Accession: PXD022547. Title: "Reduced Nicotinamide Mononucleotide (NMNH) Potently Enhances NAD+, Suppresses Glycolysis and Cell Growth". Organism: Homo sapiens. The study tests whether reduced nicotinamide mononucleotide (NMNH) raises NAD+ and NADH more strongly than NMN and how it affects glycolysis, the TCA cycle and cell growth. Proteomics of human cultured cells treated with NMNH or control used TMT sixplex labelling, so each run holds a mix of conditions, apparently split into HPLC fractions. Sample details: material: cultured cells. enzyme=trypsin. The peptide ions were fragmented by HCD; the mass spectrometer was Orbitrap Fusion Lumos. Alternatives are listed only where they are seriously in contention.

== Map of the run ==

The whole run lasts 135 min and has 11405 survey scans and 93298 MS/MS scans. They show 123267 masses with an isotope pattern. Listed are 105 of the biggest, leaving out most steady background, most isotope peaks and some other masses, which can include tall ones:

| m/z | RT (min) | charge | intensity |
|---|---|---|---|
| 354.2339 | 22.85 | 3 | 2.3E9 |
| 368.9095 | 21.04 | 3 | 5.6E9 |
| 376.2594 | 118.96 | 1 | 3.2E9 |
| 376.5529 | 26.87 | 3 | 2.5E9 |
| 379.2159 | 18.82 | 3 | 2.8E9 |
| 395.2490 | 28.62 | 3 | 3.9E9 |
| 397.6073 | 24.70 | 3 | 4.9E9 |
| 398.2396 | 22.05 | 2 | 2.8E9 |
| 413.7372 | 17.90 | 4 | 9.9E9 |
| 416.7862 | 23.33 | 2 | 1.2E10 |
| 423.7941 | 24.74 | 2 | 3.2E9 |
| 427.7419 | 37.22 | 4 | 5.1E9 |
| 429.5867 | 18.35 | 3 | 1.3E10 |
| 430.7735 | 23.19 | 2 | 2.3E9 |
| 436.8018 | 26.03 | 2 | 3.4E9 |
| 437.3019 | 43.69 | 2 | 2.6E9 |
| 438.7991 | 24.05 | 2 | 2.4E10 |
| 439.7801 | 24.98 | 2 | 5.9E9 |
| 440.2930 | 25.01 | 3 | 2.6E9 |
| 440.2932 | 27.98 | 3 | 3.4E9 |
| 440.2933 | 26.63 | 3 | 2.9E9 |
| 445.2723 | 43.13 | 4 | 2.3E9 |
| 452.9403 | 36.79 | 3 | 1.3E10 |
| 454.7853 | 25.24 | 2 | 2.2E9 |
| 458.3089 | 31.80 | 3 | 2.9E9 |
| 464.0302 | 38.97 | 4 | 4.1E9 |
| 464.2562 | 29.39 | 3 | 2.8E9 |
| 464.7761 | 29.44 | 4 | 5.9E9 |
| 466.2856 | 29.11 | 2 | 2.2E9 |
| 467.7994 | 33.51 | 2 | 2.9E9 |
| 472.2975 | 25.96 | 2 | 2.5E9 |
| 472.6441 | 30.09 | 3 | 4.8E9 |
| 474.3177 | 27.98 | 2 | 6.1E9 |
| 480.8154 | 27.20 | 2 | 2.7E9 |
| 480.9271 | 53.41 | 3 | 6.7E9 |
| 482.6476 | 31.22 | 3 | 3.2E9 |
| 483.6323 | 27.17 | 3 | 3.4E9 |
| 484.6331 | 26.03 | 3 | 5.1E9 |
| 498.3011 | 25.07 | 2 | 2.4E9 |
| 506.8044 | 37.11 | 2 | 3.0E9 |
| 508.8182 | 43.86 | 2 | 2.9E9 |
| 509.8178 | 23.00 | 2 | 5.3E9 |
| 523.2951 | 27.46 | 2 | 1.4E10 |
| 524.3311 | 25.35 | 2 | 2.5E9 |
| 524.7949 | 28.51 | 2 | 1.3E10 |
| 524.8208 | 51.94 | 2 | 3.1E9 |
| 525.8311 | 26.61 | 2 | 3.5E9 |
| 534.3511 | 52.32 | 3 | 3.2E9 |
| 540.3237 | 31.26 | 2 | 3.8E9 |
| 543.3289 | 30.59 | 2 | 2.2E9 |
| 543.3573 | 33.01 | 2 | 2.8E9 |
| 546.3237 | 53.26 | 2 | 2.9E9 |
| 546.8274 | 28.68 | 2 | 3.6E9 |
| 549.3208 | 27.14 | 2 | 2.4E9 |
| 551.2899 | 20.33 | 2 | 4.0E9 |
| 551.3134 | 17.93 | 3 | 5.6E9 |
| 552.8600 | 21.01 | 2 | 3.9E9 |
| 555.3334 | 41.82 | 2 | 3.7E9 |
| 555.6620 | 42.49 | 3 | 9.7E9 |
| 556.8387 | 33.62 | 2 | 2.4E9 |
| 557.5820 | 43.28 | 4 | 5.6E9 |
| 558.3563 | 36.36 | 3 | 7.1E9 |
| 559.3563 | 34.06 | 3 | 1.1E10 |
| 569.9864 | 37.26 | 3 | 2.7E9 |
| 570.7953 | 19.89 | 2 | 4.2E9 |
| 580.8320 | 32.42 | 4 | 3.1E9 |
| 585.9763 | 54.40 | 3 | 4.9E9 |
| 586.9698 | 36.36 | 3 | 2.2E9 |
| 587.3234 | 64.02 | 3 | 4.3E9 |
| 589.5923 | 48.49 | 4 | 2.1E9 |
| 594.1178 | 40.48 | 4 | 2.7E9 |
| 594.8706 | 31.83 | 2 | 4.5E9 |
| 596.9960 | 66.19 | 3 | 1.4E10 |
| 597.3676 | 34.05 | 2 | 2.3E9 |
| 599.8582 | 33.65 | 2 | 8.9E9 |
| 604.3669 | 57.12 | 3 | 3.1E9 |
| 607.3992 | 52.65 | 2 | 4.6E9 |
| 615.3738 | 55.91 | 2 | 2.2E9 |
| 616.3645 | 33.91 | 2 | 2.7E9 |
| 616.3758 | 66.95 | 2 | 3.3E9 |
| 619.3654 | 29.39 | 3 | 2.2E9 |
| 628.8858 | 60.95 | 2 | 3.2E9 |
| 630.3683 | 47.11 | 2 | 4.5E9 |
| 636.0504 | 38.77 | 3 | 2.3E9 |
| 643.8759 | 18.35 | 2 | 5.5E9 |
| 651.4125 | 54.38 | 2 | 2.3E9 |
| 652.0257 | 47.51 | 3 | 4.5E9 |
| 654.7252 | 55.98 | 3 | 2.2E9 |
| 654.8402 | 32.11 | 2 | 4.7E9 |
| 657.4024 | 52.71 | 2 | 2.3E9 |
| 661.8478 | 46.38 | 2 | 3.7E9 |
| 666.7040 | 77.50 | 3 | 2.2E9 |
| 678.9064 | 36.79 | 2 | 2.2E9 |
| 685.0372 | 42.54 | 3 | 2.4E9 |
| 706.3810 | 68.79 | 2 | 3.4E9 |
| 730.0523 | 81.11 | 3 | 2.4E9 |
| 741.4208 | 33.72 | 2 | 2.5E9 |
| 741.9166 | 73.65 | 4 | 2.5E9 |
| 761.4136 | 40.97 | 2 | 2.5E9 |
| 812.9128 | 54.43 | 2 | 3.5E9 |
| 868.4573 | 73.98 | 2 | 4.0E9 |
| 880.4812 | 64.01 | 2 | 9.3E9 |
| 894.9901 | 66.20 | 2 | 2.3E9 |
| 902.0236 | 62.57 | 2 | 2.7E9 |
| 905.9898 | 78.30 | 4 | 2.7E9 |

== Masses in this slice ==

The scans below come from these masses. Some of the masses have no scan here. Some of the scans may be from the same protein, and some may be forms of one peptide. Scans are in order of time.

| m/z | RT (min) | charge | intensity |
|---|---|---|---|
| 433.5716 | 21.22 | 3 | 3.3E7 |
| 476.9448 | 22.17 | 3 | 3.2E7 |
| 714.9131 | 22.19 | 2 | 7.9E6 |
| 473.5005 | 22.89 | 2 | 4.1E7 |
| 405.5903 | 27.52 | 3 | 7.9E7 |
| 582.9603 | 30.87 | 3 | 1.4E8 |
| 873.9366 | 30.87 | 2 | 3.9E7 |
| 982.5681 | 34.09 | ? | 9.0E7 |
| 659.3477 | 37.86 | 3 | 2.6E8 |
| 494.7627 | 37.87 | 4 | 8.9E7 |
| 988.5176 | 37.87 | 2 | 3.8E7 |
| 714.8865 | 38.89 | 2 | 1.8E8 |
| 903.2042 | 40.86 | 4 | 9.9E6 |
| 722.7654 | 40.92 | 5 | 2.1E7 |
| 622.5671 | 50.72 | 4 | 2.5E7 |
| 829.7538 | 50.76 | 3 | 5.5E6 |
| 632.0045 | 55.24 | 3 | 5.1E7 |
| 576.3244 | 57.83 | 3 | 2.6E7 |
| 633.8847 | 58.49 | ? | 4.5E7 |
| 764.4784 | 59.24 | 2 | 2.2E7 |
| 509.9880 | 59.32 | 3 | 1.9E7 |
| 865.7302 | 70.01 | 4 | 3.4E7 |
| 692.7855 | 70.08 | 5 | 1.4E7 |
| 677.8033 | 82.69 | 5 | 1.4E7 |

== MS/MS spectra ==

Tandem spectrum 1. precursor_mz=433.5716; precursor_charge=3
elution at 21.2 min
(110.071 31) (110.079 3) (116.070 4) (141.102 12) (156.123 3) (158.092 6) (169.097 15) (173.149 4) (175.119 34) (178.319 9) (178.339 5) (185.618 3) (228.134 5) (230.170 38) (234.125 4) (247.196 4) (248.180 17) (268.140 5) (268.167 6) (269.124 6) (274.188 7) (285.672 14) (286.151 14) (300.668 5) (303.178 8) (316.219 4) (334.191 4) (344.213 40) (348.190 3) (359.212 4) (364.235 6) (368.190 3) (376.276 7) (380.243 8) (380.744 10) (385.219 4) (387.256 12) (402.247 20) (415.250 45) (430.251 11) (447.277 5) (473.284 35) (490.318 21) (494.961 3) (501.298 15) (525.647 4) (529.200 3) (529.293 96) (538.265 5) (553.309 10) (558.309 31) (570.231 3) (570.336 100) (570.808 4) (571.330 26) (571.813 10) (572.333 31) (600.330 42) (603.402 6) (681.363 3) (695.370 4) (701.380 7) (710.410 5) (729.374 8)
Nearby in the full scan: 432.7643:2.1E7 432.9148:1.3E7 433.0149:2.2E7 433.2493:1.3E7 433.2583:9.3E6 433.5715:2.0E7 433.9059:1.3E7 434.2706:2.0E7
Fragment ions: 175.12 is y1 | 303.18 is y2 | 402.25 is y3 | 473.28 is y4 | 570.34 is y5 | 285.67 is y5(2+) | 344.21 is b1 | 415.25 is b2 | 529.29 is b3 | 600.33 is b4 | 729.37 is b5 | 158.09 is y1-17 | 286.15 is y2-17 | 385.22 is y3-17 | 553.31 is y5-17 | 681.36 is y6-18 | 316.22 is a1 | 387.26 is a2 | 501.30 is a3 | 572.33 is a4 | 701.38 is a5 | 141.10 is int PA-28 | 169.10 is int PA | 228.13 is int VQ | 268.17 is int PAV | 230.17 is tag ion
Best match: [+229.1629]-NANAEPAVQR [99%]
Source protein: CD99 antigen (CD99, P14209)

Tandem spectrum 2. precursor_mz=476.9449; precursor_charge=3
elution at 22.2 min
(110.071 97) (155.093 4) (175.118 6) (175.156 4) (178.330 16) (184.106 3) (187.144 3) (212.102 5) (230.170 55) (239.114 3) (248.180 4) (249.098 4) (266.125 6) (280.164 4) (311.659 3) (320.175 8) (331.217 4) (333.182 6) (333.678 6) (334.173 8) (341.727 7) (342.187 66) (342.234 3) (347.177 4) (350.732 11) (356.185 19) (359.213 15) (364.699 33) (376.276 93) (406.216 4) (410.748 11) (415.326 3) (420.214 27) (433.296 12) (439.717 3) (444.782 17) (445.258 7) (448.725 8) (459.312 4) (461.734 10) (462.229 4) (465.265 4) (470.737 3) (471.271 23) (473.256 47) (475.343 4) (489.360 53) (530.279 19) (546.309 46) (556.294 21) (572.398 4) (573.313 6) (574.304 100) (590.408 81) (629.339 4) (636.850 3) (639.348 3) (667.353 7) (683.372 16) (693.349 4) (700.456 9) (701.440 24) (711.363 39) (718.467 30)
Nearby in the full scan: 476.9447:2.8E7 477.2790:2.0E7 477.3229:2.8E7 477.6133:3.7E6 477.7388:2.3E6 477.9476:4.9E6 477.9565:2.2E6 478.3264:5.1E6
Fragment ions: 376.28 is y1 | 489.36 is y2 | 590.41 is y3 | 718.47 is y4 | 359.21 is b1 | 473.26 is b2 | 574.30 is b3 | 711.36 is b4 | 356.19 is b4(2+) | 420.21 is b5(2+) | 470.74 is b6(2+) | 572.40 is y3-18 | 700.46 is y4-18 | 701.44 is y4-17 | 350.73 is y4-18(2+) | 556.29 is b3-18 | 693.35 is b4-18 | 347.18 is b4-18(2+) | 461.73 is b6-18(2+) | 462.23 is b6-17(2+) | 331.22 is a1 | 445.26 is a2 | 546.31 is a3 | 683.37 is a4 | 471.27 is precursor-17(3+) | 239.11 is int TH | 266.13 is int HQ | 110.07 is immonium H | 230.17 is tag ion
Best match: [+229.1629]-ENTHQTLK[+229.1629] [99%]
Source protein: MICOS complex subunit MIC19 (CHCHD3, Q9NX63)

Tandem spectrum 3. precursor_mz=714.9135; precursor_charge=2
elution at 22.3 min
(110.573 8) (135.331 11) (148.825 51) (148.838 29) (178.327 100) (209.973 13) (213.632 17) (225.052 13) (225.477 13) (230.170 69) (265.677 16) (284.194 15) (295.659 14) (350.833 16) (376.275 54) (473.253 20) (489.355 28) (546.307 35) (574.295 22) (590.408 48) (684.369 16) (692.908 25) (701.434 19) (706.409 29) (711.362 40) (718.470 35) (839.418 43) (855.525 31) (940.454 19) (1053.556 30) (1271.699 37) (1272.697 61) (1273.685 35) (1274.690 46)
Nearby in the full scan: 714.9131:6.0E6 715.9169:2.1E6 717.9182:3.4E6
Same neutral mass as scan 2, in a different charge state and at about the same time. Shared peaks include scan 2's b2, b3, b4, y1, y2, y3 and y4.
Fragment ions: 376.28 is y1 | 489.36 is y2 | 590.41 is y3 | 718.47 is y4 | 855.53 is y5 | 473.25 is b2 | 574.30 is b3 | 711.36 is b4 | 839.42 is b5 | 940.45 is b6 | 1053.56 is b7 | 701.43 is y4-17 | 546.31 is a3 | 706.41 is precursor-17(2+) | 230.17 is tag ion
Best match: [+229.1629]-ENTHQTLK[+229.1629] [99%]
Source protein: MICOS complex subunit MIC19 (CHCHD3, Q9NX63)

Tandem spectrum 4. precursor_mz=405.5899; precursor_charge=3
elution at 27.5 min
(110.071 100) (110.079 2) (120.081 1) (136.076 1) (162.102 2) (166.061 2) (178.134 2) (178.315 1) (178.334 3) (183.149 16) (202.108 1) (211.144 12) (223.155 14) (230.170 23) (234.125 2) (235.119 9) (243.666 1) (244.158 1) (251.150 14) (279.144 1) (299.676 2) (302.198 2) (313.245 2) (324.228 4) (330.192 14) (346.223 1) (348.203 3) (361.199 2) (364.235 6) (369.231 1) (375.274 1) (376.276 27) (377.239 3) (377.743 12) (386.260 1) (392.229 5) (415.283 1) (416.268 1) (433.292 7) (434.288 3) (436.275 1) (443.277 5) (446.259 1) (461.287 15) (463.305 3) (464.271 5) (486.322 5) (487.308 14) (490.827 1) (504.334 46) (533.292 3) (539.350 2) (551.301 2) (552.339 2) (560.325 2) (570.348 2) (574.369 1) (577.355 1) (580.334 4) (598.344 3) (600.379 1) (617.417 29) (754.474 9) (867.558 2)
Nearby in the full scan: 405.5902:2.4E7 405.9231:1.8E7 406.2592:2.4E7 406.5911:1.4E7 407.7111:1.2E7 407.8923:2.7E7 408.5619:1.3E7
Fragment ions: 376.28 is y1 | 504.33 is y2 | 617.42 is y3 | 754.47 is y4 | 377.74 is y4(2+) | 867.56 is y5 | 434.29 is y5(2+) | 490.83 is y6(2+) | 539.35 is y7(2+) | 235.12 is b2 | 348.20 is b3 | 461.29 is b4 | 598.34 is b5 | 299.68 is b5(2+) | 486.32 is y2-18 | 487.31 is y2-17 | 244.16 is y2-17(2+) | 369.23 is y4-17(2+) | 330.19 is b3-18 | 443.28 is b4-18 | 580.33 is b5-18 | 433.29 is a4 | 570.35 is a5 | 183.15 is int PL-28 | 211.14 is int PL | 223.16 is int LH-28 | 251.15 is int LH | 324.23 is int PLL | 364.24 is int LLH | 574.37 is int PLLHI | 110.07 is immonium H | 230.17 is tag ion
Best match: HPLLHIQK[+229.1629] [99%]
Source protein: Endoplasmic reticulum resident protein 44 (ERP44, Q9BS26)

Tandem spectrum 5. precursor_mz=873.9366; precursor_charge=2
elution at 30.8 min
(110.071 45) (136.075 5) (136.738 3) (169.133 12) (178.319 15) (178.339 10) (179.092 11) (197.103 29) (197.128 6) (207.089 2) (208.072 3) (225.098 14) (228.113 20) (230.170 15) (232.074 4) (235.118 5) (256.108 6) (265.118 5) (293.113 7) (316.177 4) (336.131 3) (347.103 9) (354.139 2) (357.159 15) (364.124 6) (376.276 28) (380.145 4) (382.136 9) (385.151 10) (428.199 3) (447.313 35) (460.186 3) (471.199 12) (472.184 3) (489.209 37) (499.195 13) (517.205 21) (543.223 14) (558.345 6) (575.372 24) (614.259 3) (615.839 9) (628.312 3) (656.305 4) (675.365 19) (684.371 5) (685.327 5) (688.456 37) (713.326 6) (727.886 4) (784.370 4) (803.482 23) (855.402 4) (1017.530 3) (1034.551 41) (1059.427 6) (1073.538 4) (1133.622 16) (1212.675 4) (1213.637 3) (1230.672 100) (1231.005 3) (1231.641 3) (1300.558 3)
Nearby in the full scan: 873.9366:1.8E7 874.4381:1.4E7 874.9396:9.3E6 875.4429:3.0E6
Fragment ions: 376.28 is y1 | 447.31 is y2 | 575.37 is y3 | 688.46 is y4 | 803.48 is y5 | 1034.55 is y7 | 1133.62 is y8 | 1230.67 is y9 | 615.84 is y9(2+) | 684.37 is y10(2+) | 727.89 is y11(2+) | 293.11 is b2 | 380.15 is b3 | 517.21 is b4 | 614.26 is b5 | 713.33 is b6 | 1059.43 is b9 | 1300.56 is b11 | 558.35 is y3-17 | 1017.53 is y7-17 | 1213.64 is y9-17 | 675.37 is y10-18(2+) | 499.20 is b4-18 | 265.12 is a2 | 489.21 is a4 | 685.33 is a6 | 169.13 is int PV-28 | 197.10 is int SH-28 | 197.13 is int PV | 207.09 is int SH-18 | 225.10 is int SH | 232.07 is int C[+57.0215]A | 235.12 is int HP | 336.13 is int ESH-18 | 347.10 is int C[+57.0215]AD | 354.14 is int ESH | 357.16 is int PVC[+57.0215] | 428.20 is int PVC[+57.0215]A | 460.19 is int C[+57.0215]ADL | 543.22 is int PVC[+57.0215]AD | 656.31 is int PVC[+57.0215]ADL | 110.07 is immonium H | 136.08 is immonium Y | 230.17 is tag ion
Best match: YESHPVC[+57.0215]ADLQAK[+229.1629] [99%]
Source protein: MICOS complex subunit MIC19 (CHCHD3, Q9NX63)

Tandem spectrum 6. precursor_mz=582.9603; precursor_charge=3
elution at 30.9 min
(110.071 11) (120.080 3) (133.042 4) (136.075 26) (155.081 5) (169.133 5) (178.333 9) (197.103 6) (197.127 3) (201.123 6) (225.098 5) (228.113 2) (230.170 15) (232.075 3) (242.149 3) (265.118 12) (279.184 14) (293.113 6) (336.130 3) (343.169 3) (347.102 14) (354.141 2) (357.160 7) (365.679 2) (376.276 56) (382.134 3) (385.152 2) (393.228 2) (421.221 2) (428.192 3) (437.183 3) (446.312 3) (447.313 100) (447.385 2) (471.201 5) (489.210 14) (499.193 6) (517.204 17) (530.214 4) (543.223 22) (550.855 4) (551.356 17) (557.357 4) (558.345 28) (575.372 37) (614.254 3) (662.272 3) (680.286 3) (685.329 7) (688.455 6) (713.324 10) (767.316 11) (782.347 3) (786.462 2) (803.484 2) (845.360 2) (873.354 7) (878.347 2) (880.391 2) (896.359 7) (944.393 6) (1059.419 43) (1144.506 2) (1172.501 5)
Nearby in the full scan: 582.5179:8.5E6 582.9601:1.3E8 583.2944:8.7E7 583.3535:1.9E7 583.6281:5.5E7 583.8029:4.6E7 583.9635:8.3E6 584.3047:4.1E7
Same neutral mass as scan 5, in a different charge state and at about the same time. The peaks in common include that scan's b5, b6, b9, y1, y2, y3, y4 and y5.
Fragment ions: 376.28 is y1 | 447.31 is y2 | 575.37 is y3 | 688.46 is y4 | 803.48 is y5 | 293.11 is b2 | 517.20 is b4 | 614.25 is b5 | 713.32 is b6 | 873.35 is b7 | 437.18 is b7(2+) | 944.39 is b8 | 1059.42 is b9 | 530.21 is b9(2+) | 1172.50 is b10 | 557.36 is y3-18 | 558.35 is y3-17 | 786.46 is y5-17 | 499.19 is b4-18 | 265.12 is a2 | 489.21 is a4 | 685.33 is a6 | 845.36 is a7 | 1144.51 is a10 | 169.13 is int PV-28 | 197.10 is int SH-28 | 197.13 is int PV | 225.10 is int SH | 232.08 is int C[+57.0215]A | 242.15 is int LQ | 336.13 is int ESH-18 | 347.10 is int C[+57.0215]AD | 354.14 is int ESH | 357.16 is int PVC[+57.0215] | 421.22 is int SHPV | 543.22 is int PVC[+57.0215]AD | 110.07 is immonium H | 133.04 is immonium C(cam) | 136.08 is immonium Y | 230.17 is tag ion
Best match: YESHPVC[+57.0215]ADLQAK[+229.1629] [99%]
Source protein: MICOS complex subunit MIC19 (CHCHD3, Q9NX63)

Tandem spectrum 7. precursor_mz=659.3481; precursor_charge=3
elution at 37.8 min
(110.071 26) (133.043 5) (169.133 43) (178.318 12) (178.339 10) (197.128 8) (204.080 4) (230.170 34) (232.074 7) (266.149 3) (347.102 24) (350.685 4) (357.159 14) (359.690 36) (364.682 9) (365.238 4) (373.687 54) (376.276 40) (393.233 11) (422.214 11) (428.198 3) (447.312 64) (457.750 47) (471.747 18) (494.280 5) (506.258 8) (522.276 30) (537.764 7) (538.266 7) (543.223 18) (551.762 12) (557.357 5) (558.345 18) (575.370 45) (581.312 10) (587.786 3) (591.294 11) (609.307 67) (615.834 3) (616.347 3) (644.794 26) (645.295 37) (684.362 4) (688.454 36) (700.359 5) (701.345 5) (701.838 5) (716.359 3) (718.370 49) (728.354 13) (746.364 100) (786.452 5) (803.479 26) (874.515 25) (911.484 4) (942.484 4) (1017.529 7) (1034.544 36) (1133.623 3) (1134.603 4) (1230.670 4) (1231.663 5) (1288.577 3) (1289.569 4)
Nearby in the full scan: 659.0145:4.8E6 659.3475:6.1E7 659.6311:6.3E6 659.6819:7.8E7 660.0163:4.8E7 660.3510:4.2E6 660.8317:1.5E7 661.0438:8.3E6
Against scan 6, the neutral mass is about 229.16 Da heavier. Shared peaks include scan 6's y1, y2, y3, y4 and y5. Moved by the same mass, divided by the ion's charge: scan 6's b2 to 522.28, b4 to 746.36, b6 to 942.48, b7(2+) to 551.76, b9 to 1288.58.
Fragment ions: 376.28 is y1 | 447.31 is y2 | 575.37 is y3 | 688.45 is y4 | 803.48 is y5 | 874.52 is y6 | 1034.54 is y7 | 1133.62 is y8 | 1230.67 is y9 | 615.83 is y9(2+) | 684.36 is y10(2+) | 393.23 is b1 | 522.28 is b2 | 609.31 is b3 | 746.36 is b4 | 373.69 is b4(2+) | 422.21 is b5(2+) | 942.48 is b6 | 471.75 is b6(2+) | 551.76 is b7(2+) | 1288.58 is b9 | 644.79 is b9(2+) | 557.36 is y3-18 | 558.35 is y3-17 | 786.45 is y5-17 | 1017.53 is y7-17 | 591.29 is b3-18 | 728.35 is b4-18 | 364.68 is b4-18(2+) | 365.24 is a1 | 494.28 is a2 | 581.31 is a3 | 718.37 is a4 | 169.13 is int PV-28 | 197.13 is int PV | 204.08 is int C[+57.0215]A-28 | 232.07 is int C[+57.0215]A | 347.10 is int C[+57.0215]AD | 357.16 is int PVC[+57.0215] | 428.20 is int PVC[+57.0215]A | 543.22 is int PVC[+57.0215]AD | 110.07 is immonium H | 133.04 is immonium C(cam) | 230.17 is tag ion | 645.30 is b9(2+) isotope | 1231.66 is y9 isotope | 1289.57 is b9 isotope
Best match: [+229.1629]-YESHPVC[+57.0215]ADLQAK[+229.1629] [99%]
Source protein: MICOS complex subunit MIC19 (CHCHD3, Q9NX63)

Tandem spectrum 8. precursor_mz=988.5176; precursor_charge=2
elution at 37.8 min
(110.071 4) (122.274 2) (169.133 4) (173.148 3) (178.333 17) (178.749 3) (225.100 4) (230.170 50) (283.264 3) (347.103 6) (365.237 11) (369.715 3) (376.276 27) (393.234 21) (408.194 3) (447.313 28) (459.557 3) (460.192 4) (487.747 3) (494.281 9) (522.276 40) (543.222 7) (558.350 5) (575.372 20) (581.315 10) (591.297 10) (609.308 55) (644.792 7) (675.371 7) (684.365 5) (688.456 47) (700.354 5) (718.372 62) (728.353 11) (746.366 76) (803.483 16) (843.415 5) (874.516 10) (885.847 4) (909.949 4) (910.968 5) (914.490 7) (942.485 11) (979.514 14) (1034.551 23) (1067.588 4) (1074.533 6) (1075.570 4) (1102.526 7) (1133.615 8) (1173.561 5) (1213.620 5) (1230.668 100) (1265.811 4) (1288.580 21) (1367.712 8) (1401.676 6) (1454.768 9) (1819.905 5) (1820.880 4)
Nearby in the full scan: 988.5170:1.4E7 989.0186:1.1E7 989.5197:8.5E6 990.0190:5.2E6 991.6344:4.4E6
The same neutral mass as scan 7, in a different charge state and at about the same time. Shared peaks include that scan's y3, y4, y5, y6, y7, y8, y9 and y10(2+).
Fragment ions: 376.28 is y1 | 447.31 is y2 | 575.37 is y3 | 688.46 is y4 | 803.48 is y5 | 874.52 is y6 | 1034.55 is y7 | 1133.62 is y8 | 1230.67 is y9 | 1367.71 is y10 | 684.37 is y10(2+) | 1454.77 is y11 | 393.23 is b1 | 522.28 is b2 | 609.31 is b3 | 746.37 is b4 | 843.42 is b5 | 942.49 is b6 | 1102.53 is b7 | 1173.56 is b8 | 1288.58 is b9 | 644.79 is b9(2+) | 1401.68 is b10 | 558.35 is y3-17 | 675.37 is y10-18(2+) | 591.30 is b3-18 | 728.35 is b4-18 | 365.24 is a1 | 494.28 is a2 | 581.32 is a3 | 718.37 is a4 | 914.49 is a6 | 979.51 is precursor-18(2+) | 225.10 is int SH | 347.10 is int C[+57.0215]AD | 543.22 is int PVC[+57.0215]AD | 110.07 is immonium H | 230.17 is tag ion
Best match: [+229.1629]-YESHPVC[+57.0215]ADLQAK[+229.1629] [99%]
Source protein: MICOS complex subunit MIC19 (CHCHD3, Q9NX63)

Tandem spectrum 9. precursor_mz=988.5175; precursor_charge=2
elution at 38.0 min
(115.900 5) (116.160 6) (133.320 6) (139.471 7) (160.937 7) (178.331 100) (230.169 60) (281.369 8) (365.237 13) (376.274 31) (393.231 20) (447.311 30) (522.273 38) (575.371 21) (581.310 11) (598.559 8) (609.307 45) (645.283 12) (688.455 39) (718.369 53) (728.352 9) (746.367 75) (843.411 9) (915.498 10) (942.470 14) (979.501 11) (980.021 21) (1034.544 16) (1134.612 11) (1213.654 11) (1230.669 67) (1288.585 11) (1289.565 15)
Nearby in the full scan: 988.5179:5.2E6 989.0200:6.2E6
The same precursor as scan 8 and at about the same time. Shared peaks include that scan's b6, b9, y1, y2, y3, y4, y7 and y9.
Fragment ions: 376.27 is y1 | 447.31 is y2 | 575.37 is y3 | 688.46 is y4 | 1034.54 is y7 | 1230.67 is y9 | 393.23 is b1 | 522.27 is b2 | 609.31 is b3 | 746.37 is b4 | 843.41 is b5 | 942.47 is b6 | 1288.59 is b9 | 1213.65 is y9-17 | 728.35 is b4-18 | 365.24 is a1 | 581.31 is a3 | 718.37 is a4 | 979.50 is precursor-18(2+) | 980.02 is precursor-17(2+) | 230.17 is tag ion
Best match: [+229.1629]-YESHPVC[+57.0215]ADLQAK[+229.1629] [99%]
Source protein: MICOS complex subunit MIC19 (CHCHD3, Q9NX63)

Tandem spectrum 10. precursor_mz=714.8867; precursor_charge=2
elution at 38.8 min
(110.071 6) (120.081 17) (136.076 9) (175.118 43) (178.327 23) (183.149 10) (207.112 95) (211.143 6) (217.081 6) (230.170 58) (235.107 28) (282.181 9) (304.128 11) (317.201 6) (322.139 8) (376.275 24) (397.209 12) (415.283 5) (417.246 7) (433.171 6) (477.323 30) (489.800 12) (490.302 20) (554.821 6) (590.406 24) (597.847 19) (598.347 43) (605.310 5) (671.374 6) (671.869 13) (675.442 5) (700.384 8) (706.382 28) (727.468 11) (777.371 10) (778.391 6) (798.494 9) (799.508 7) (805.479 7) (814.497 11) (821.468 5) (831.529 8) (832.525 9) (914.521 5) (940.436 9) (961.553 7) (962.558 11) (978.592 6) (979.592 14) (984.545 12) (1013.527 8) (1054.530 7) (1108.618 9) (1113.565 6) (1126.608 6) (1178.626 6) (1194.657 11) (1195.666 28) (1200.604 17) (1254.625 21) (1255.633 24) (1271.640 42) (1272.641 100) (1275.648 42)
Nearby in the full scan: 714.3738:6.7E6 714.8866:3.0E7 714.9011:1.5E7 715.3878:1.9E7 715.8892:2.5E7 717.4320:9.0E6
Fragment ions: 175.12 is y1 | 417.25 is y3 | 831.53 is y5 | 978.59 is y6 | 489.80 is y6(2+) | 1194.66 is y8 | 671.37 is y9(2+) | 235.11 is b2 | 322.14 is b3 | 814.50 is y5-17 | 961.55 is y6-17 | 304.13 is b3-18 | 433.17 is b4-18 | 207.11 is a2 | 706.38 is precursor-17(2+) | 675.44 is int FGK[+229.1629]L | 120.08 is immonium F | 230.17 is tag ion
Best match: SFSEFGK[+229.1629]LER [99%]
Source protein: Heterogeneous nuclear ribonucleoprotein R (HNRNPR, O43390)

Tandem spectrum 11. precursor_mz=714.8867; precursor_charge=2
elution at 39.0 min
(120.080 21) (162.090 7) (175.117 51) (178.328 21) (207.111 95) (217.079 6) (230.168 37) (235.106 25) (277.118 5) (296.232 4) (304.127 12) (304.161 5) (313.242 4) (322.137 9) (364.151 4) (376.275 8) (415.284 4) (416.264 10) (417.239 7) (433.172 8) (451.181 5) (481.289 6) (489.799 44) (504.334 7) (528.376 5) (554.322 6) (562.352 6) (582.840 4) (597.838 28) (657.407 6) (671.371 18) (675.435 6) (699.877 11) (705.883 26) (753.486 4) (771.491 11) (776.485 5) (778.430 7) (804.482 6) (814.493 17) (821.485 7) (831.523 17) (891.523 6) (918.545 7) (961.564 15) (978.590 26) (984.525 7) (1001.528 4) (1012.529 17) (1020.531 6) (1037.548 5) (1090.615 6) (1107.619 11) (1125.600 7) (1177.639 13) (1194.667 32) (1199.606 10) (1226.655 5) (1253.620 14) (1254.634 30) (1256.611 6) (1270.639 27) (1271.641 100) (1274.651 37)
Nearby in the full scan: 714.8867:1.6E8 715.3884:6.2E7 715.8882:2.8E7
The same precursor as scan 10 and at about the same time. The peaks in common include that scan's b3, y1, y3, y5, y6, y6(2+), y8 and y9(2+).
Fragment ions: 175.12 is y1 | 304.16 is y2 | 417.24 is y3 | 831.52 is y5 | 416.26 is y5(2+) | 978.59 is y6 | 489.80 is y6(2+) | 1107.62 is y7 | 554.32 is y7(2+) | 1194.67 is y8 | 597.84 is y8(2+) | 671.37 is y9(2+) | 235.11 is b2 | 322.14 is b3 | 451.18 is b4 | 1012.53 is b7 | 1125.60 is b8 | 1254.63 is b9 | 814.49 is y5-17 | 961.56 is y6-17 | 481.29 is y6-17(2+) | 1090.62 is y7-17 | 1177.64 is y8-17 | 304.13 is b3-18 | 433.17 is b4-18 | 207.11 is a2 | 1226.66 is a9 | 705.88 is precursor-18(2+) | 217.08 is int SE | 277.12 is int EF | 364.15 is int FSE | 415.28 is int GK[+229.1629] | 562.35 is int FGK[+229.1629] | 657.41 is int GK[+229.1629]LE | 675.44 is int FGK[+229.1629]L | 120.08 is immonium F | 230.17 is tag ion
Best match: SFSEFGK[+229.1629]LER [99%]
Source protein: Heterogeneous nuclear ribonucleoprotein R (HNRNPR, O43390)

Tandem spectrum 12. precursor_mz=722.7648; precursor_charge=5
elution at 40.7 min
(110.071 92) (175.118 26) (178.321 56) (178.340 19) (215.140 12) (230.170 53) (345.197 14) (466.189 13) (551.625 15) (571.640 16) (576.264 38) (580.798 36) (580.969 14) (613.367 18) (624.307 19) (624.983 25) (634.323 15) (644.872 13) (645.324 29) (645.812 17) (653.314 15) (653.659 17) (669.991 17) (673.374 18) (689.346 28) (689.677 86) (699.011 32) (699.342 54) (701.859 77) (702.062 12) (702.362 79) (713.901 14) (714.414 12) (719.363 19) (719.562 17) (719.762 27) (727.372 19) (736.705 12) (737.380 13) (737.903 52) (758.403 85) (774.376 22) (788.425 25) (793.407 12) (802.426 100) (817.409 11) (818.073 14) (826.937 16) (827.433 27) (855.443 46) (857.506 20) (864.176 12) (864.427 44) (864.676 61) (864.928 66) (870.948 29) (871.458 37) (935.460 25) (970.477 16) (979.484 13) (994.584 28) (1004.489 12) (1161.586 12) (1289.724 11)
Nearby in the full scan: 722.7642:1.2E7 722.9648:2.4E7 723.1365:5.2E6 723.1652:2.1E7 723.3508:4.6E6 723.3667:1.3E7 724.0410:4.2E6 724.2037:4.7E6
Fragment ions: 175.12 is y1 | 466.19 is y3 | 580.80 is y7(2+) | 645.32 is y8(2+) | 701.86 is y9(2+) | 758.40 is y10(2+) | 826.94 is y11(2+) | 551.63 is y11(3+) | 855.44 is y12(2+) | 935.46 is y13(2+) | 345.20 is b1 | 576.26 is b3 | 689.35 is b4 | 802.43 is b5 | 644.87 is b7(2+) | 673.37 is b8(2+) | 737.90 is b9(2+) | 870.95 is b11(2+) | 580.97 is b11(3+) | 634.32 is b12(3+) | 979.48 is b13(2+) | 653.31 is b13(3+) | 699.01 is b14(3+) | 736.71 is b15(3+) | 817.41 is b17(3+) | 793.41 is b10-18(2+) | 970.48 is b13-18(2+) | 719.36 is precursor-17(5+) | 110.07 is immonium H | 230.17 is tag ion | 699.34 is b14(3+) isotope | 702.36 is y9(2+) isotope | 719.56 is precursor-17(5+) isotope | 719.76 is precursor-17(5+) 2nd isotope | 827.43 is y11(2+) isotope
Best match: [+229.1629]-DAC[+57.0215]IIEK[+229.1629]GEEHC[+57.0215]GHLIEAHK[+229.1629]EC[+57.0215]MR [99%]
Source protein: Cytochrome c oxidase copper chaperone (COX17, Q14061)

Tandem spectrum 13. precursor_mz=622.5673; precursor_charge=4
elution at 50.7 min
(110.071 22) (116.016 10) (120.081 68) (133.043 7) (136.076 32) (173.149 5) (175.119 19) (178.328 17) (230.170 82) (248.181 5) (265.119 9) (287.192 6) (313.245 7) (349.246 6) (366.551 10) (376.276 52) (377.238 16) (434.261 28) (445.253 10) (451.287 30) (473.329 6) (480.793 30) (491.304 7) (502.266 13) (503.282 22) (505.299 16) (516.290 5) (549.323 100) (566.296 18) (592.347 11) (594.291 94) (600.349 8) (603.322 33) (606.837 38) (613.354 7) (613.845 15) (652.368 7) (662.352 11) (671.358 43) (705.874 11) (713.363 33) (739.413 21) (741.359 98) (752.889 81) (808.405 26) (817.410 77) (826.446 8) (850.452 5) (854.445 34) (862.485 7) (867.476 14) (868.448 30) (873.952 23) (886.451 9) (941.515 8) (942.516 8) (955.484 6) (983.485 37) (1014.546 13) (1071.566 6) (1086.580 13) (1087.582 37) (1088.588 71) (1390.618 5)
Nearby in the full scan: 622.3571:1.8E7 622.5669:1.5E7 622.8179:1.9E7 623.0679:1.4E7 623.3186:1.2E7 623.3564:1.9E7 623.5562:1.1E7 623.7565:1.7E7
Fragment ions: 175.12 is y1 | 445.25 is y4 | 516.29 is y5 | 603.32 is y6 | 480.79 is y7(2+) | 549.32 is y8(2+) | 366.55 is y8(3+) | 606.84 is y9(2+) | 671.36 is y10(2+) | 752.89 is y11(2+) | 502.27 is y11(3+) | 817.41 is y12(2+) | 873.95 is y13(2+) | 287.19 is b1 | 434.26 is b2 | 594.29 is b3 | 741.36 is b4 | 854.45 is b5 | 983.49 is b6 | 1390.62 is b9 | 662.35 is y10-18(2+) | 808.41 is y12-18(2+) | 566.30 is a3 | 713.36 is a4 | 826.45 is a5 | 110.07 is immonium H | 120.08 is immonium F | 133.04 is immonium C(cam) | 136.08 is immonium Y | 230.17 is tag ion
Best match: [+229.1629]-GFC[+57.0215]FLEYEDHK[+229.1629]SAAQAR [99%]
Source protein: Heterogeneous nuclear ribonucleoprotein R (HNRNPR, O43390)

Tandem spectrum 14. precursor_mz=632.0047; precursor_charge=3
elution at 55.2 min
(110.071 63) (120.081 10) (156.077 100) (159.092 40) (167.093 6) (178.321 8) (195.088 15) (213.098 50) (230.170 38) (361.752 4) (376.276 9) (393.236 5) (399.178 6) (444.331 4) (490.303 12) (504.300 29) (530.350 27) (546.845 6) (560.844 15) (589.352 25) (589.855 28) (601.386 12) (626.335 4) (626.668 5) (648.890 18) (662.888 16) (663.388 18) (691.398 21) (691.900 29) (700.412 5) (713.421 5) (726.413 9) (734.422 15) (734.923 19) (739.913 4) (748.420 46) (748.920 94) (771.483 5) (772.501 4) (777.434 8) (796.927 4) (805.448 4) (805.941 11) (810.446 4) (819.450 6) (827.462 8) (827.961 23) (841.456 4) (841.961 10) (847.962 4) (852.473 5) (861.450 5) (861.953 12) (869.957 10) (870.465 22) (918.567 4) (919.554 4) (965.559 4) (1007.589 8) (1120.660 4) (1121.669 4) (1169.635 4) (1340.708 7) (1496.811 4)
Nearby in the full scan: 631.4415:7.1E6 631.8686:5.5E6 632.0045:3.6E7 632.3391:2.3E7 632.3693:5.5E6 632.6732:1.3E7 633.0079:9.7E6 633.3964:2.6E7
Fragment ions: 156.08 is y1 | 213.10 is y2 | 399.18 is y3 | 393.24 is b1 | 1007.59 is b4 | 504.30 is b4(2+) | 560.84 is b5(2+) | 589.35 is b6(2+) | 662.89 is b7(2+) | 691.40 is b8(2+) | 748.42 is b9(2+) | 841.46 is b10(2+) | 195.09 is y2-18 | 739.91 is b9-17(2+) | 861.45 is b11-17(2+) | 626.34 is precursor-17(3+) | 110.07 is immonium H | 120.08 is immonium F | 159.09 is immonium W | 230.17 is tag ion | 589.86 is b6(2+) isotope | 626.67 is precursor-17(3+) isotope | 663.39 is b7(2+) isotope | 691.90 is b8(2+) isotope
Best match: [+229.1629]-YK[+229.1629]QEIGFGNWGH [99%]
Source protein: Mid1-interacting protein 1 (MID1IP1, Q9NPA3)

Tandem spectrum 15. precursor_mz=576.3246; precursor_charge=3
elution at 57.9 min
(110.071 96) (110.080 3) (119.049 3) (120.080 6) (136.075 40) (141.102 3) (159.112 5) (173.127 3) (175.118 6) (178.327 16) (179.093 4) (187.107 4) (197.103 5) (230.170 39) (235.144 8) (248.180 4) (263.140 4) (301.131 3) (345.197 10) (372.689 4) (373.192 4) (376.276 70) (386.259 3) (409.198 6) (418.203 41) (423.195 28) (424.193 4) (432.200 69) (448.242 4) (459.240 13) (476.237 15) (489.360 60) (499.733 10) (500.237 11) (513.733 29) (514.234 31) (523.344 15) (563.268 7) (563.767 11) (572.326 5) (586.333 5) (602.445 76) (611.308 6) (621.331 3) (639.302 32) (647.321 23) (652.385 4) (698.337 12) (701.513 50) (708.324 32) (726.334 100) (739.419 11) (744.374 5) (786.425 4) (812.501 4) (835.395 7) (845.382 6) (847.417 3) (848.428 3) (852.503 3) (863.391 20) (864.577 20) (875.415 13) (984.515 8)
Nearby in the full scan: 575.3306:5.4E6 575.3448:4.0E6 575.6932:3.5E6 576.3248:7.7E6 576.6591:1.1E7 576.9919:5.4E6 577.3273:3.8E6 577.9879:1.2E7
Fragment ions: 376.28 is y1 | 489.36 is y2 | 602.45 is y3 | 701.51 is y4 | 864.58 is y5 | 345.20 is b1 | 476.24 is b2 | 639.30 is b3 | 726.33 is b4 | 863.39 is b5 | 432.20 is b5(2+) | 513.73 is b6(2+) | 563.27 is b7(2+) | 708.32 is b4-18 | 845.38 is b5-18 | 423.20 is b5-18(2+) | 448.24 is a2 | 611.31 is a3 | 698.34 is a4 | 835.40 is a5 | 235.14 is int YV-28 | 263.14 is int YV | 301.13 is int HY | 110.07 is immonium H | 136.08 is immonium Y | 230.17 is tag ion | 514.23 is b6(2+) isotope
Best match: [+229.1629]-DMYSHYVLLK[+229.1629] [99%]
Source protein: Mid1-interacting protein 1 (MID1IP1, Q9NPA3)

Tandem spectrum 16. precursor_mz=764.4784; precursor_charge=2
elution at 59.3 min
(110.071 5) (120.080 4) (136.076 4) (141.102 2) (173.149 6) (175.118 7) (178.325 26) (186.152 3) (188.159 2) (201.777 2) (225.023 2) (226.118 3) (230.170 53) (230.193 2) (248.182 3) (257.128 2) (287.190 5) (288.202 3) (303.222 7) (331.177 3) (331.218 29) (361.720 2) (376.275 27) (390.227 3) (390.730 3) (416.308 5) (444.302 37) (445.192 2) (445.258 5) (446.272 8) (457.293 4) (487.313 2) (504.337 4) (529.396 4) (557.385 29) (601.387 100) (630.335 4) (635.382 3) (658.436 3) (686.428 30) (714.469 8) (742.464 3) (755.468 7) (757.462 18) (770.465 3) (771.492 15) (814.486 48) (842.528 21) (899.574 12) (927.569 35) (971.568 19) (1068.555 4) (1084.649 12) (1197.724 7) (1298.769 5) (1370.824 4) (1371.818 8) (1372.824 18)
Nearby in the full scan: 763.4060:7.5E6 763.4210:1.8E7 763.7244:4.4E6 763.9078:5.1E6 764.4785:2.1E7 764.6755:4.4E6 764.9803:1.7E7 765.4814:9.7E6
Fragment ions: 376.28 is y1 | 504.34 is y2 | 601.39 is y3 | 714.47 is y4 | 771.49 is y5 | 842.53 is y6 | 971.57 is y7 | 1084.65 is y8 | 331.22 is b1 | 444.30 is b2 | 557.39 is b3 | 686.43 is b4 | 757.46 is b5 | 814.49 is b6 | 927.57 is b7 | 303.22 is a1 | 416.31 is a2 | 529.40 is a3 | 658.44 is a4 | 899.57 is a7 | 755.47 is precursor-18(2+) | 226.12 is int PQ | 230.17 is tag ion
Best match: [+229.1629]-TLIEAGLPQK[+229.1629] [99%]
Source protein: Heterogeneous nuclear ribonucleoprotein R (HNRNPR, O43390)

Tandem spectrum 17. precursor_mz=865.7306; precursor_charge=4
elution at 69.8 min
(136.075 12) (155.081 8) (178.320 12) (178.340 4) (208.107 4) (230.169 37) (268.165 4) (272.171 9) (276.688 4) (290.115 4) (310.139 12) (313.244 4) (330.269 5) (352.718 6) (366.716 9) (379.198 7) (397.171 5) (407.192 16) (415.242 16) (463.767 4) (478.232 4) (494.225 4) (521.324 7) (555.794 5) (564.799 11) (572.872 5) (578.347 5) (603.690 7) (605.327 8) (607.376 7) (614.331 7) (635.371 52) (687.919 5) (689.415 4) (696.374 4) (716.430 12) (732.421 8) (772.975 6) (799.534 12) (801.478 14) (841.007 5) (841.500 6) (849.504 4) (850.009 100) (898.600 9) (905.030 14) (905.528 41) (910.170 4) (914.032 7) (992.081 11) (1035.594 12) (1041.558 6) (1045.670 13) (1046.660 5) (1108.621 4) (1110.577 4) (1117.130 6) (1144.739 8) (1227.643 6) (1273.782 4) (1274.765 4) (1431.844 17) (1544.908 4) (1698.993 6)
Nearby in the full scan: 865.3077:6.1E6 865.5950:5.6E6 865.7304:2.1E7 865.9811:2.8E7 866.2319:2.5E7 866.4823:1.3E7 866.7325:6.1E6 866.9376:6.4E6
Fragment ions: 272.17 is y2 | 799.53 is y5 | 898.60 is y6 | 1045.67 is y7 | 1144.74 is y8 | 572.87 is y8(2+) | 1273.78 is y9 | 687.92 is y10(2+) | 1431.84 is y11 | 716.43 is y11(2+) | 772.98 is y12(2+) | 801.48 is y13(2+) | 1698.99 is y14 | 850.01 is y14(2+) | 914.03 is y15(2+) | 992.08 is y17(2+) | 1035.59 is y18(2+) | 1117.13 is y19(2+) | 910.17 is y24(3+) | 521.32 is b2 | 578.35 is b3 | 635.37 is b4 | 732.42 is b5 | 366.72 is b5(2+) | 415.24 is b6(2+) | 463.77 is b7(2+) | 1041.56 is b8 | 564.80 is b9(2+) | 1227.64 is b10 | 614.33 is b10(2+) | 841.01 is y14-18(2+) | 841.50 is y14-17(2+) | 905.03 is y15-18(2+) | 905.53 is y15-17(2+) | 1108.62 is y19-17(2+) | 1110.58 is b9-18 | 555.79 is b9-18(2+) | 605.33 is b10-18(2+) | 330.27 is a1 | 607.38 is a4 | 155.08 is int GP | 268.17 is int PGI | 310.14 is int PPD | 397.17 is int PPDS | 407.19 is int PPPD | 494.23 is int PPPDS | 136.08 is immonium Y | 230.17 is tag ion
Best match: K[+229.1629]YGGPPPDSVYSGVQPGIGTEVFVGK[+229.1629]IPR [99%]
Source protein: Heterogeneous nuclear ribonucleoprotein R (HNRNPR, O43390)

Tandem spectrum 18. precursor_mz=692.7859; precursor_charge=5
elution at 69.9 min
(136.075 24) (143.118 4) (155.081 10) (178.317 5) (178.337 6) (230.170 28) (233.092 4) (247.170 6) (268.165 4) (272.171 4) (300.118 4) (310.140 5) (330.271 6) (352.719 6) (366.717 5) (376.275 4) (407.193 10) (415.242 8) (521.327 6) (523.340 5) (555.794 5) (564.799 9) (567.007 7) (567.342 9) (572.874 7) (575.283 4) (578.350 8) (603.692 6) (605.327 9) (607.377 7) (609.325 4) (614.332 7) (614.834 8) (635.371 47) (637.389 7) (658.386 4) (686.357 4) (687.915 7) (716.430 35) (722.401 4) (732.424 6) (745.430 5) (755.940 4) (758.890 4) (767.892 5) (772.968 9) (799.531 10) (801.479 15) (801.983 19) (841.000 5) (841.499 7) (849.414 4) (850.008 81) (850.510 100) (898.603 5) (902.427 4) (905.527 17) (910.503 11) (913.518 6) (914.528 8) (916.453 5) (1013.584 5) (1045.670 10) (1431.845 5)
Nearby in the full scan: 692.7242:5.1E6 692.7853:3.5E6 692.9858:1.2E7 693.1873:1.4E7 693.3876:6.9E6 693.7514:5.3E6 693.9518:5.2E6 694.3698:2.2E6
Same neutral mass as scan 17, at another charge and at about the same time. Shared peaks include that scan's y7, y8(2+), y10(2+), y11, y11(2+), y12(2+), y13(2+) and y14(2+).
Fragment ions: 272.17 is y2 | 799.53 is y5 | 898.60 is y6 | 1045.67 is y7 | 523.34 is y7(2+) | 572.87 is y8(2+) | 637.39 is y9(2+) | 687.92 is y10(2+) | 1431.85 is y11 | 716.43 is y11(2+) | 772.97 is y12(2+) | 801.48 is y13(2+) | 850.01 is y14(2+) | 567.01 is y14(3+) | 521.33 is b2 | 578.35 is b3 | 635.37 is b4 | 732.42 is b5 | 366.72 is b5(2+) | 415.24 is b6(2+) | 564.80 is b9(2+) | 614.33 is b10(2+) | 767.89 is b13(2+) | 841.00 is y14-18(2+) | 841.50 is y14-17(2+) | 905.53 is y15-17(2+) | 555.79 is b9-18(2+) | 605.33 is b10-18(2+) | 758.89 is b13-18(2+) | 330.27 is a1 | 607.38 is a4 | 155.08 is int GP | 268.17 is int PGI | 300.12 is int PDS | 310.14 is int PPD | 407.19 is int PPPD | 136.08 is immonium Y | 230.17 is tag ion | 567.34 is y14(3+) isotope | 614.83 is b10(2+) isotope | 801.98 is y13(2+) isotope | 850.51 is y14(2+) isotope
Best match: K[+229.1629]YGGPPPDSVYSGVQPGIGTEVFVGK[+229.1629]IPR [98%]
Source protein: Heterogeneous nuclear ribonucleoprotein R (HNRNPR, O43390)

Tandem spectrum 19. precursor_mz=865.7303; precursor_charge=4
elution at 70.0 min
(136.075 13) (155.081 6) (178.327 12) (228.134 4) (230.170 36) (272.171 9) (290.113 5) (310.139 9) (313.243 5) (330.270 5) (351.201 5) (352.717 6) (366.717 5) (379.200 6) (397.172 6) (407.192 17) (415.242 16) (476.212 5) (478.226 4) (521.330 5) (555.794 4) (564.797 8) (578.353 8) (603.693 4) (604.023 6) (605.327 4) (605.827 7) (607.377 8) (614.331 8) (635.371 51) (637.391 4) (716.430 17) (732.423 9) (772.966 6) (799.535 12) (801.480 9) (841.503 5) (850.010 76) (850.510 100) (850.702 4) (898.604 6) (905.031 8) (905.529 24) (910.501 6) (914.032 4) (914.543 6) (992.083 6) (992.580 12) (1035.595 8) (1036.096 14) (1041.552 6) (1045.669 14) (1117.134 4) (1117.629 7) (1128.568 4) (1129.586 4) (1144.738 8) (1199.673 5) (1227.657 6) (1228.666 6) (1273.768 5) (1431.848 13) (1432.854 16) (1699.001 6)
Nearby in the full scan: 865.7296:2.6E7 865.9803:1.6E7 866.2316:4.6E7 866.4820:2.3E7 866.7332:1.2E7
The same neutral mass as scan 18, in a different charge state and at about the same time. Shared peaks include scan 18's y6, y7, y9(2+), y11, y11(2+), y12(2+), y13(2+) and y14(2+).
Fragment ions: 272.17 is y2 | 799.54 is y5 | 898.60 is y6 | 1045.67 is y7 | 1144.74 is y8 | 1273.77 is y9 | 637.39 is y9(2+) | 1431.85 is y11 | 716.43 is y11(2+) | 772.97 is y12(2+) | 801.48 is y13(2+) | 1699.00 is y14 | 850.01 is y14(2+) | 914.03 is y15(2+) | 992.08 is y17(2+) | 1035.60 is y18(2+) | 1117.13 is y19(2+) | 521.33 is b2 | 578.35 is b3 | 635.37 is b4 | 732.42 is b5 | 366.72 is b5(2+) | 415.24 is b6(2+) | 1041.55 is b8 | 564.80 is b9(2+) | 1227.66 is b10 | 614.33 is b10(2+) | 841.50 is y14-17(2+) | 905.03 is y15-18(2+) | 905.53 is y15-17(2+) | 555.79 is b9-18(2+) | 605.33 is b10-18(2+) | 330.27 is a1 | 607.38 is a4 | 155.08 is int GP | 228.13 is int VQ | 310.14 is int PPD | 397.17 is int PPDS | 407.19 is int PPPD | 136.08 is immonium Y | 230.17 is tag ion | 850.51 is y14(2+) isotope | 992.58 is y17(2+) isotope | 1036.10 is y18(2+) isotope | 1117.63 is y19(2+) isotope | 1228.67 is b10 isotope | 1432.85 is y11 isotope
Best match: K[+229.1629]YGGPPPDSVYSGVQPGIGTEVFVGK[+229.1629]IPR [99%]
Source protein: Heterogeneous nuclear ribonucleoprotein R (HNRNPR, O43390)

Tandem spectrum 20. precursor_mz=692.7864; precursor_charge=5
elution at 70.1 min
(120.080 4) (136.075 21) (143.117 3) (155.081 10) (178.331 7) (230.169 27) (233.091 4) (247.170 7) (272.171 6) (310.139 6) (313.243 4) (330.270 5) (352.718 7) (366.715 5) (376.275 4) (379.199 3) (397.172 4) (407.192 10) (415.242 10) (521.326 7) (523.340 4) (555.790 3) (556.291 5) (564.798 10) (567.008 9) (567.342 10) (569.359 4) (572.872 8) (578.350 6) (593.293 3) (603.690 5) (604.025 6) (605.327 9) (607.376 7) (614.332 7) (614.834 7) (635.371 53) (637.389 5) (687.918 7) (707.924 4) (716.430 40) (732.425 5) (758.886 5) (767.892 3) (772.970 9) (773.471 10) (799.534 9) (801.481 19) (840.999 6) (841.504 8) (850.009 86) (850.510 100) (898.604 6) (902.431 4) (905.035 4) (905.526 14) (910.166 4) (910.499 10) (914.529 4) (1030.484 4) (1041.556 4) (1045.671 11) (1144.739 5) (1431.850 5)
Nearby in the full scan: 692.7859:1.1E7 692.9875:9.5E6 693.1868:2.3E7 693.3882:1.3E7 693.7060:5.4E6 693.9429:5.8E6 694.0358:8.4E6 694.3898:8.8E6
The same neutral mass as scan 17, in a different charge state and at about the same time. The peaks in common include that scan's y8(2+), y10(2+), y11, y11(2+), y12(2+), y13(2+), y14(2+) and y24(3+).
Fragment ions: 272.17 is y2 | 799.53 is y5 | 898.60 is y6 | 1045.67 is y7 | 523.34 is y7(2+) | 1144.74 is y8 | 572.87 is y8(2+) | 637.39 is y9(2+) | 687.92 is y10(2+) | 1431.85 is y11 | 716.43 is y11(2+) | 772.97 is y12(2+) | 801.48 is y13(2+) | 850.01 is y14(2+) | 567.01 is y14(3+) | 910.17 is y24(3+) | 521.33 is b2 | 578.35 is b3 | 635.37 is b4 | 732.43 is b5 | 366.72 is b5(2+) | 415.24 is b6(2+) | 1041.56 is b8 | 564.80 is b9(2+) | 614.33 is b10(2+) | 767.89 is b13(2+) | 841.00 is y14-18(2+) | 905.04 is y15-18(2+) | 905.53 is y15-17(2+) | 555.79 is b9-18(2+) | 605.33 is b10-18(2+) | 758.89 is b13-18(2+) | 330.27 is a1 | 607.38 is a4 | 155.08 is int GP | 310.14 is int PPD | 397.17 is int PPDS | 407.19 is int PPPD | 593.29 is int PPPDSV | 120.08 is immonium F | 136.08 is immonium Y | 230.17 is tag ion | 567.34 is y14(3+) isotope | 614.83 is b10(2+) isotope | 773.47 is y12(2+) isotope | 841.50 is y14-18(2+) isotope | 850.51 is y14(2+) isotope | 910.50 is y24(3+) isotope
Best match: K[+229.1629]YGGPPPDSVYSGVQPGIGTEVFVGK[+229.1629]IPR [98%]
Source protein: Heterogeneous nuclear ribonucleoprotein R (HNRNPR, O43390)

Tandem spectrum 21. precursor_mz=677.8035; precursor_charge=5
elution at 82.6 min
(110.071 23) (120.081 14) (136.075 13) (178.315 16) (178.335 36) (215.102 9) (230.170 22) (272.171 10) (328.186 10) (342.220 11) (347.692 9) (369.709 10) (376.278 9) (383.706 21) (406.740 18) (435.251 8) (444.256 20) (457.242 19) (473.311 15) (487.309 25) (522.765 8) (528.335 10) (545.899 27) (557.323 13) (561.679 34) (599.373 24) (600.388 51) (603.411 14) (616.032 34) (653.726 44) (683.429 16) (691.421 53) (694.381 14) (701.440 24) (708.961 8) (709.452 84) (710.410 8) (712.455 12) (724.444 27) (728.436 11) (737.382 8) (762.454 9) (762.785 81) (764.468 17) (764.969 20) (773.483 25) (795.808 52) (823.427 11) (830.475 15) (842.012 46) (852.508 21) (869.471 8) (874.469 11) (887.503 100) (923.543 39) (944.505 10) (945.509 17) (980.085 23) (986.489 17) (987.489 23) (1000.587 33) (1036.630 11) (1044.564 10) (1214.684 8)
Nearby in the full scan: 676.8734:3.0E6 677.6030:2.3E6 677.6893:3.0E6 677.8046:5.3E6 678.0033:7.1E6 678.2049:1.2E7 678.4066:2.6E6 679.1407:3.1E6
Fragment ions: 376.28 is y1 | 545.90 is y3(2+) | 603.41 is y4(2+) | 709.45 is y6(2+) | 773.48 is y7(2+) | 842.01 is y8(2+) | 561.68 is y8(3+) | 923.54 is y9(2+) | 616.03 is y9(3+) | 980.09 is y10(2+) | 653.73 is y10(3+) | 1036.63 is y11(2+) | 691.42 is y11(3+) | 724.44 is y12(3+) | 762.79 is y13(3+) | 795.81 is y14(3+) | 852.51 is y16(3+) | 487.31 is b3 | 600.39 is b4 | 701.44 is b5 | 830.48 is b6 | 887.50 is b7 | 1000.59 is b8 | 1214.68 is b10 | 764.97 is y7-17(2+) | 683.43 is b5-18 | 215.10 is int VD | 328.19 is int LVD | 110.07 is immonium H | 136.08 is immonium Y | 230.17 is tag ion
Best match: [+229.1629]-VTGLTEGLVDVILYHQPDDK[+229.1629]K[+229.1629]K[+229.1629] [99%]
Source protein: a variant or close relative of Heterogeneous nuclear ribonucleoprotein R (HNRNPR, O43390)

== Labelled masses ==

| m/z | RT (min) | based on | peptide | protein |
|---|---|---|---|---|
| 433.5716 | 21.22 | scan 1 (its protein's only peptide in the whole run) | [+229.1629]-NANAEPAVQR | CD99 (rests on one peptide) |
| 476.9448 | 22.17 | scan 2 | [+229.1629]-ENTHQTLK[+229.1629] | CHCHD3 |
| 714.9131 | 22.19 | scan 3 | [+229.1629]-ENTHQTLK[+229.1629] | CHCHD3 |
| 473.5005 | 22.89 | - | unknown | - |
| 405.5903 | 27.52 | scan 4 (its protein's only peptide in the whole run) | HPLLHIQK[+229.1629] | ERP44 (rests on one peptide) |
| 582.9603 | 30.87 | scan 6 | YESHPVC[+57.0215]ADLQAK[+229.1629] | CHCHD3 |
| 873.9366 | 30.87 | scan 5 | YESHPVC[+57.0215]ADLQAK[+229.1629] | CHCHD3 |
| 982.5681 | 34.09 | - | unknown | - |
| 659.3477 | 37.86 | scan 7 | [+229.1629]-YESHPVC[+57.0215]ADLQAK[+229.1629] | CHCHD3 |
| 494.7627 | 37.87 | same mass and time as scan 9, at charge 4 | [+229.1629]-YESHPVC[+57.0215]ADLQAK[+229.1629] | CHCHD3 |
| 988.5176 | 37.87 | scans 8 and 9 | [+229.1629]-YESHPVC[+57.0215]ADLQAK[+229.1629] | CHCHD3 |
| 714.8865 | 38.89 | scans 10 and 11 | SFSEFGK[+229.1629]LER | HNRNPR |
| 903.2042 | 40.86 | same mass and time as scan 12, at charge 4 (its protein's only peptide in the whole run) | [+229.1629]-DAC[+57.0215]IIEK[+229.1629]GEEHC[+57.0215]GHLIEAHK[+229.1629]EC[+57.0215]MR | COX17 (rests on one peptide) |
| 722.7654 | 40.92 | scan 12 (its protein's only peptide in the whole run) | [+229.1629]-DAC[+57.0215]IIEK[+229.1629]GEEHC[+57.0215]GHLIEAHK[+229.1629]EC[+57.0215]MR | COX17 (rests on one peptide) |
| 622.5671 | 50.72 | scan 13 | [+229.1629]-GFC[+57.0215]FLEYEDHK[+229.1629]SAAQAR | HNRNPR |
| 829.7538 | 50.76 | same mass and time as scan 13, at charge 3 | [+229.1629]-GFC[+57.0215]FLEYEDHK[+229.1629]SAAQAR | HNRNPR |
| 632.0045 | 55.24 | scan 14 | [+229.1629]-YK[+229.1629]QEIGFGNWGH | MID1IP1 |
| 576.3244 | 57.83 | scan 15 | [+229.1629]-DMYSHYVLLK[+229.1629] | MID1IP1 |
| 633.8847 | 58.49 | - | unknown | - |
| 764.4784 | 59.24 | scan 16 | [+229.1629]-TLIEAGLPQK[+229.1629] | HNRNPR |
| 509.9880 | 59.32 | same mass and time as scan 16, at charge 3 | [+229.1629]-TLIEAGLPQK[+229.1629] | HNRNPR |
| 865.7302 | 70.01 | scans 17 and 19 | K[+229.1629]YGGPPPDSVYSGVQPGIGTEVFVGK[+229.1629]IPR | HNRNPR |
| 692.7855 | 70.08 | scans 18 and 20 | K[+229.1629]YGGPPPDSVYSGVQPGIGTEVFVGK[+229.1629]IPR | HNRNPR |
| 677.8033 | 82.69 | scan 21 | [+229.1629]-VTGLTEGLVDVILYHQPDDK[+229.1629]K[+229.1629]K[+229.1629] | a variant or close relative of HNRNPR |

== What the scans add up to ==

- Scans 2, 3, 5, 6, 7, 8 and 9: 2 peptides of MICOS complex subunit MIC19 (CHCHD3, Q9NX63). These scans cover residues 177-189 and 196-203 of its 227 residues.
- Scans 10, 11, 13, 16, 17, 18, 19, 20 and 21: 5 peptides of Heterogeneous nuclear ribonucleoprotein R (HNRNPR, O43390) or of its close relatives.
- Scans 14 and 15: 2 peptides of Mid1-interacting protein 1 (MID1IP1, Q9NPA3). These scans cover residues 86-95 and 172-183 of its 183 residues.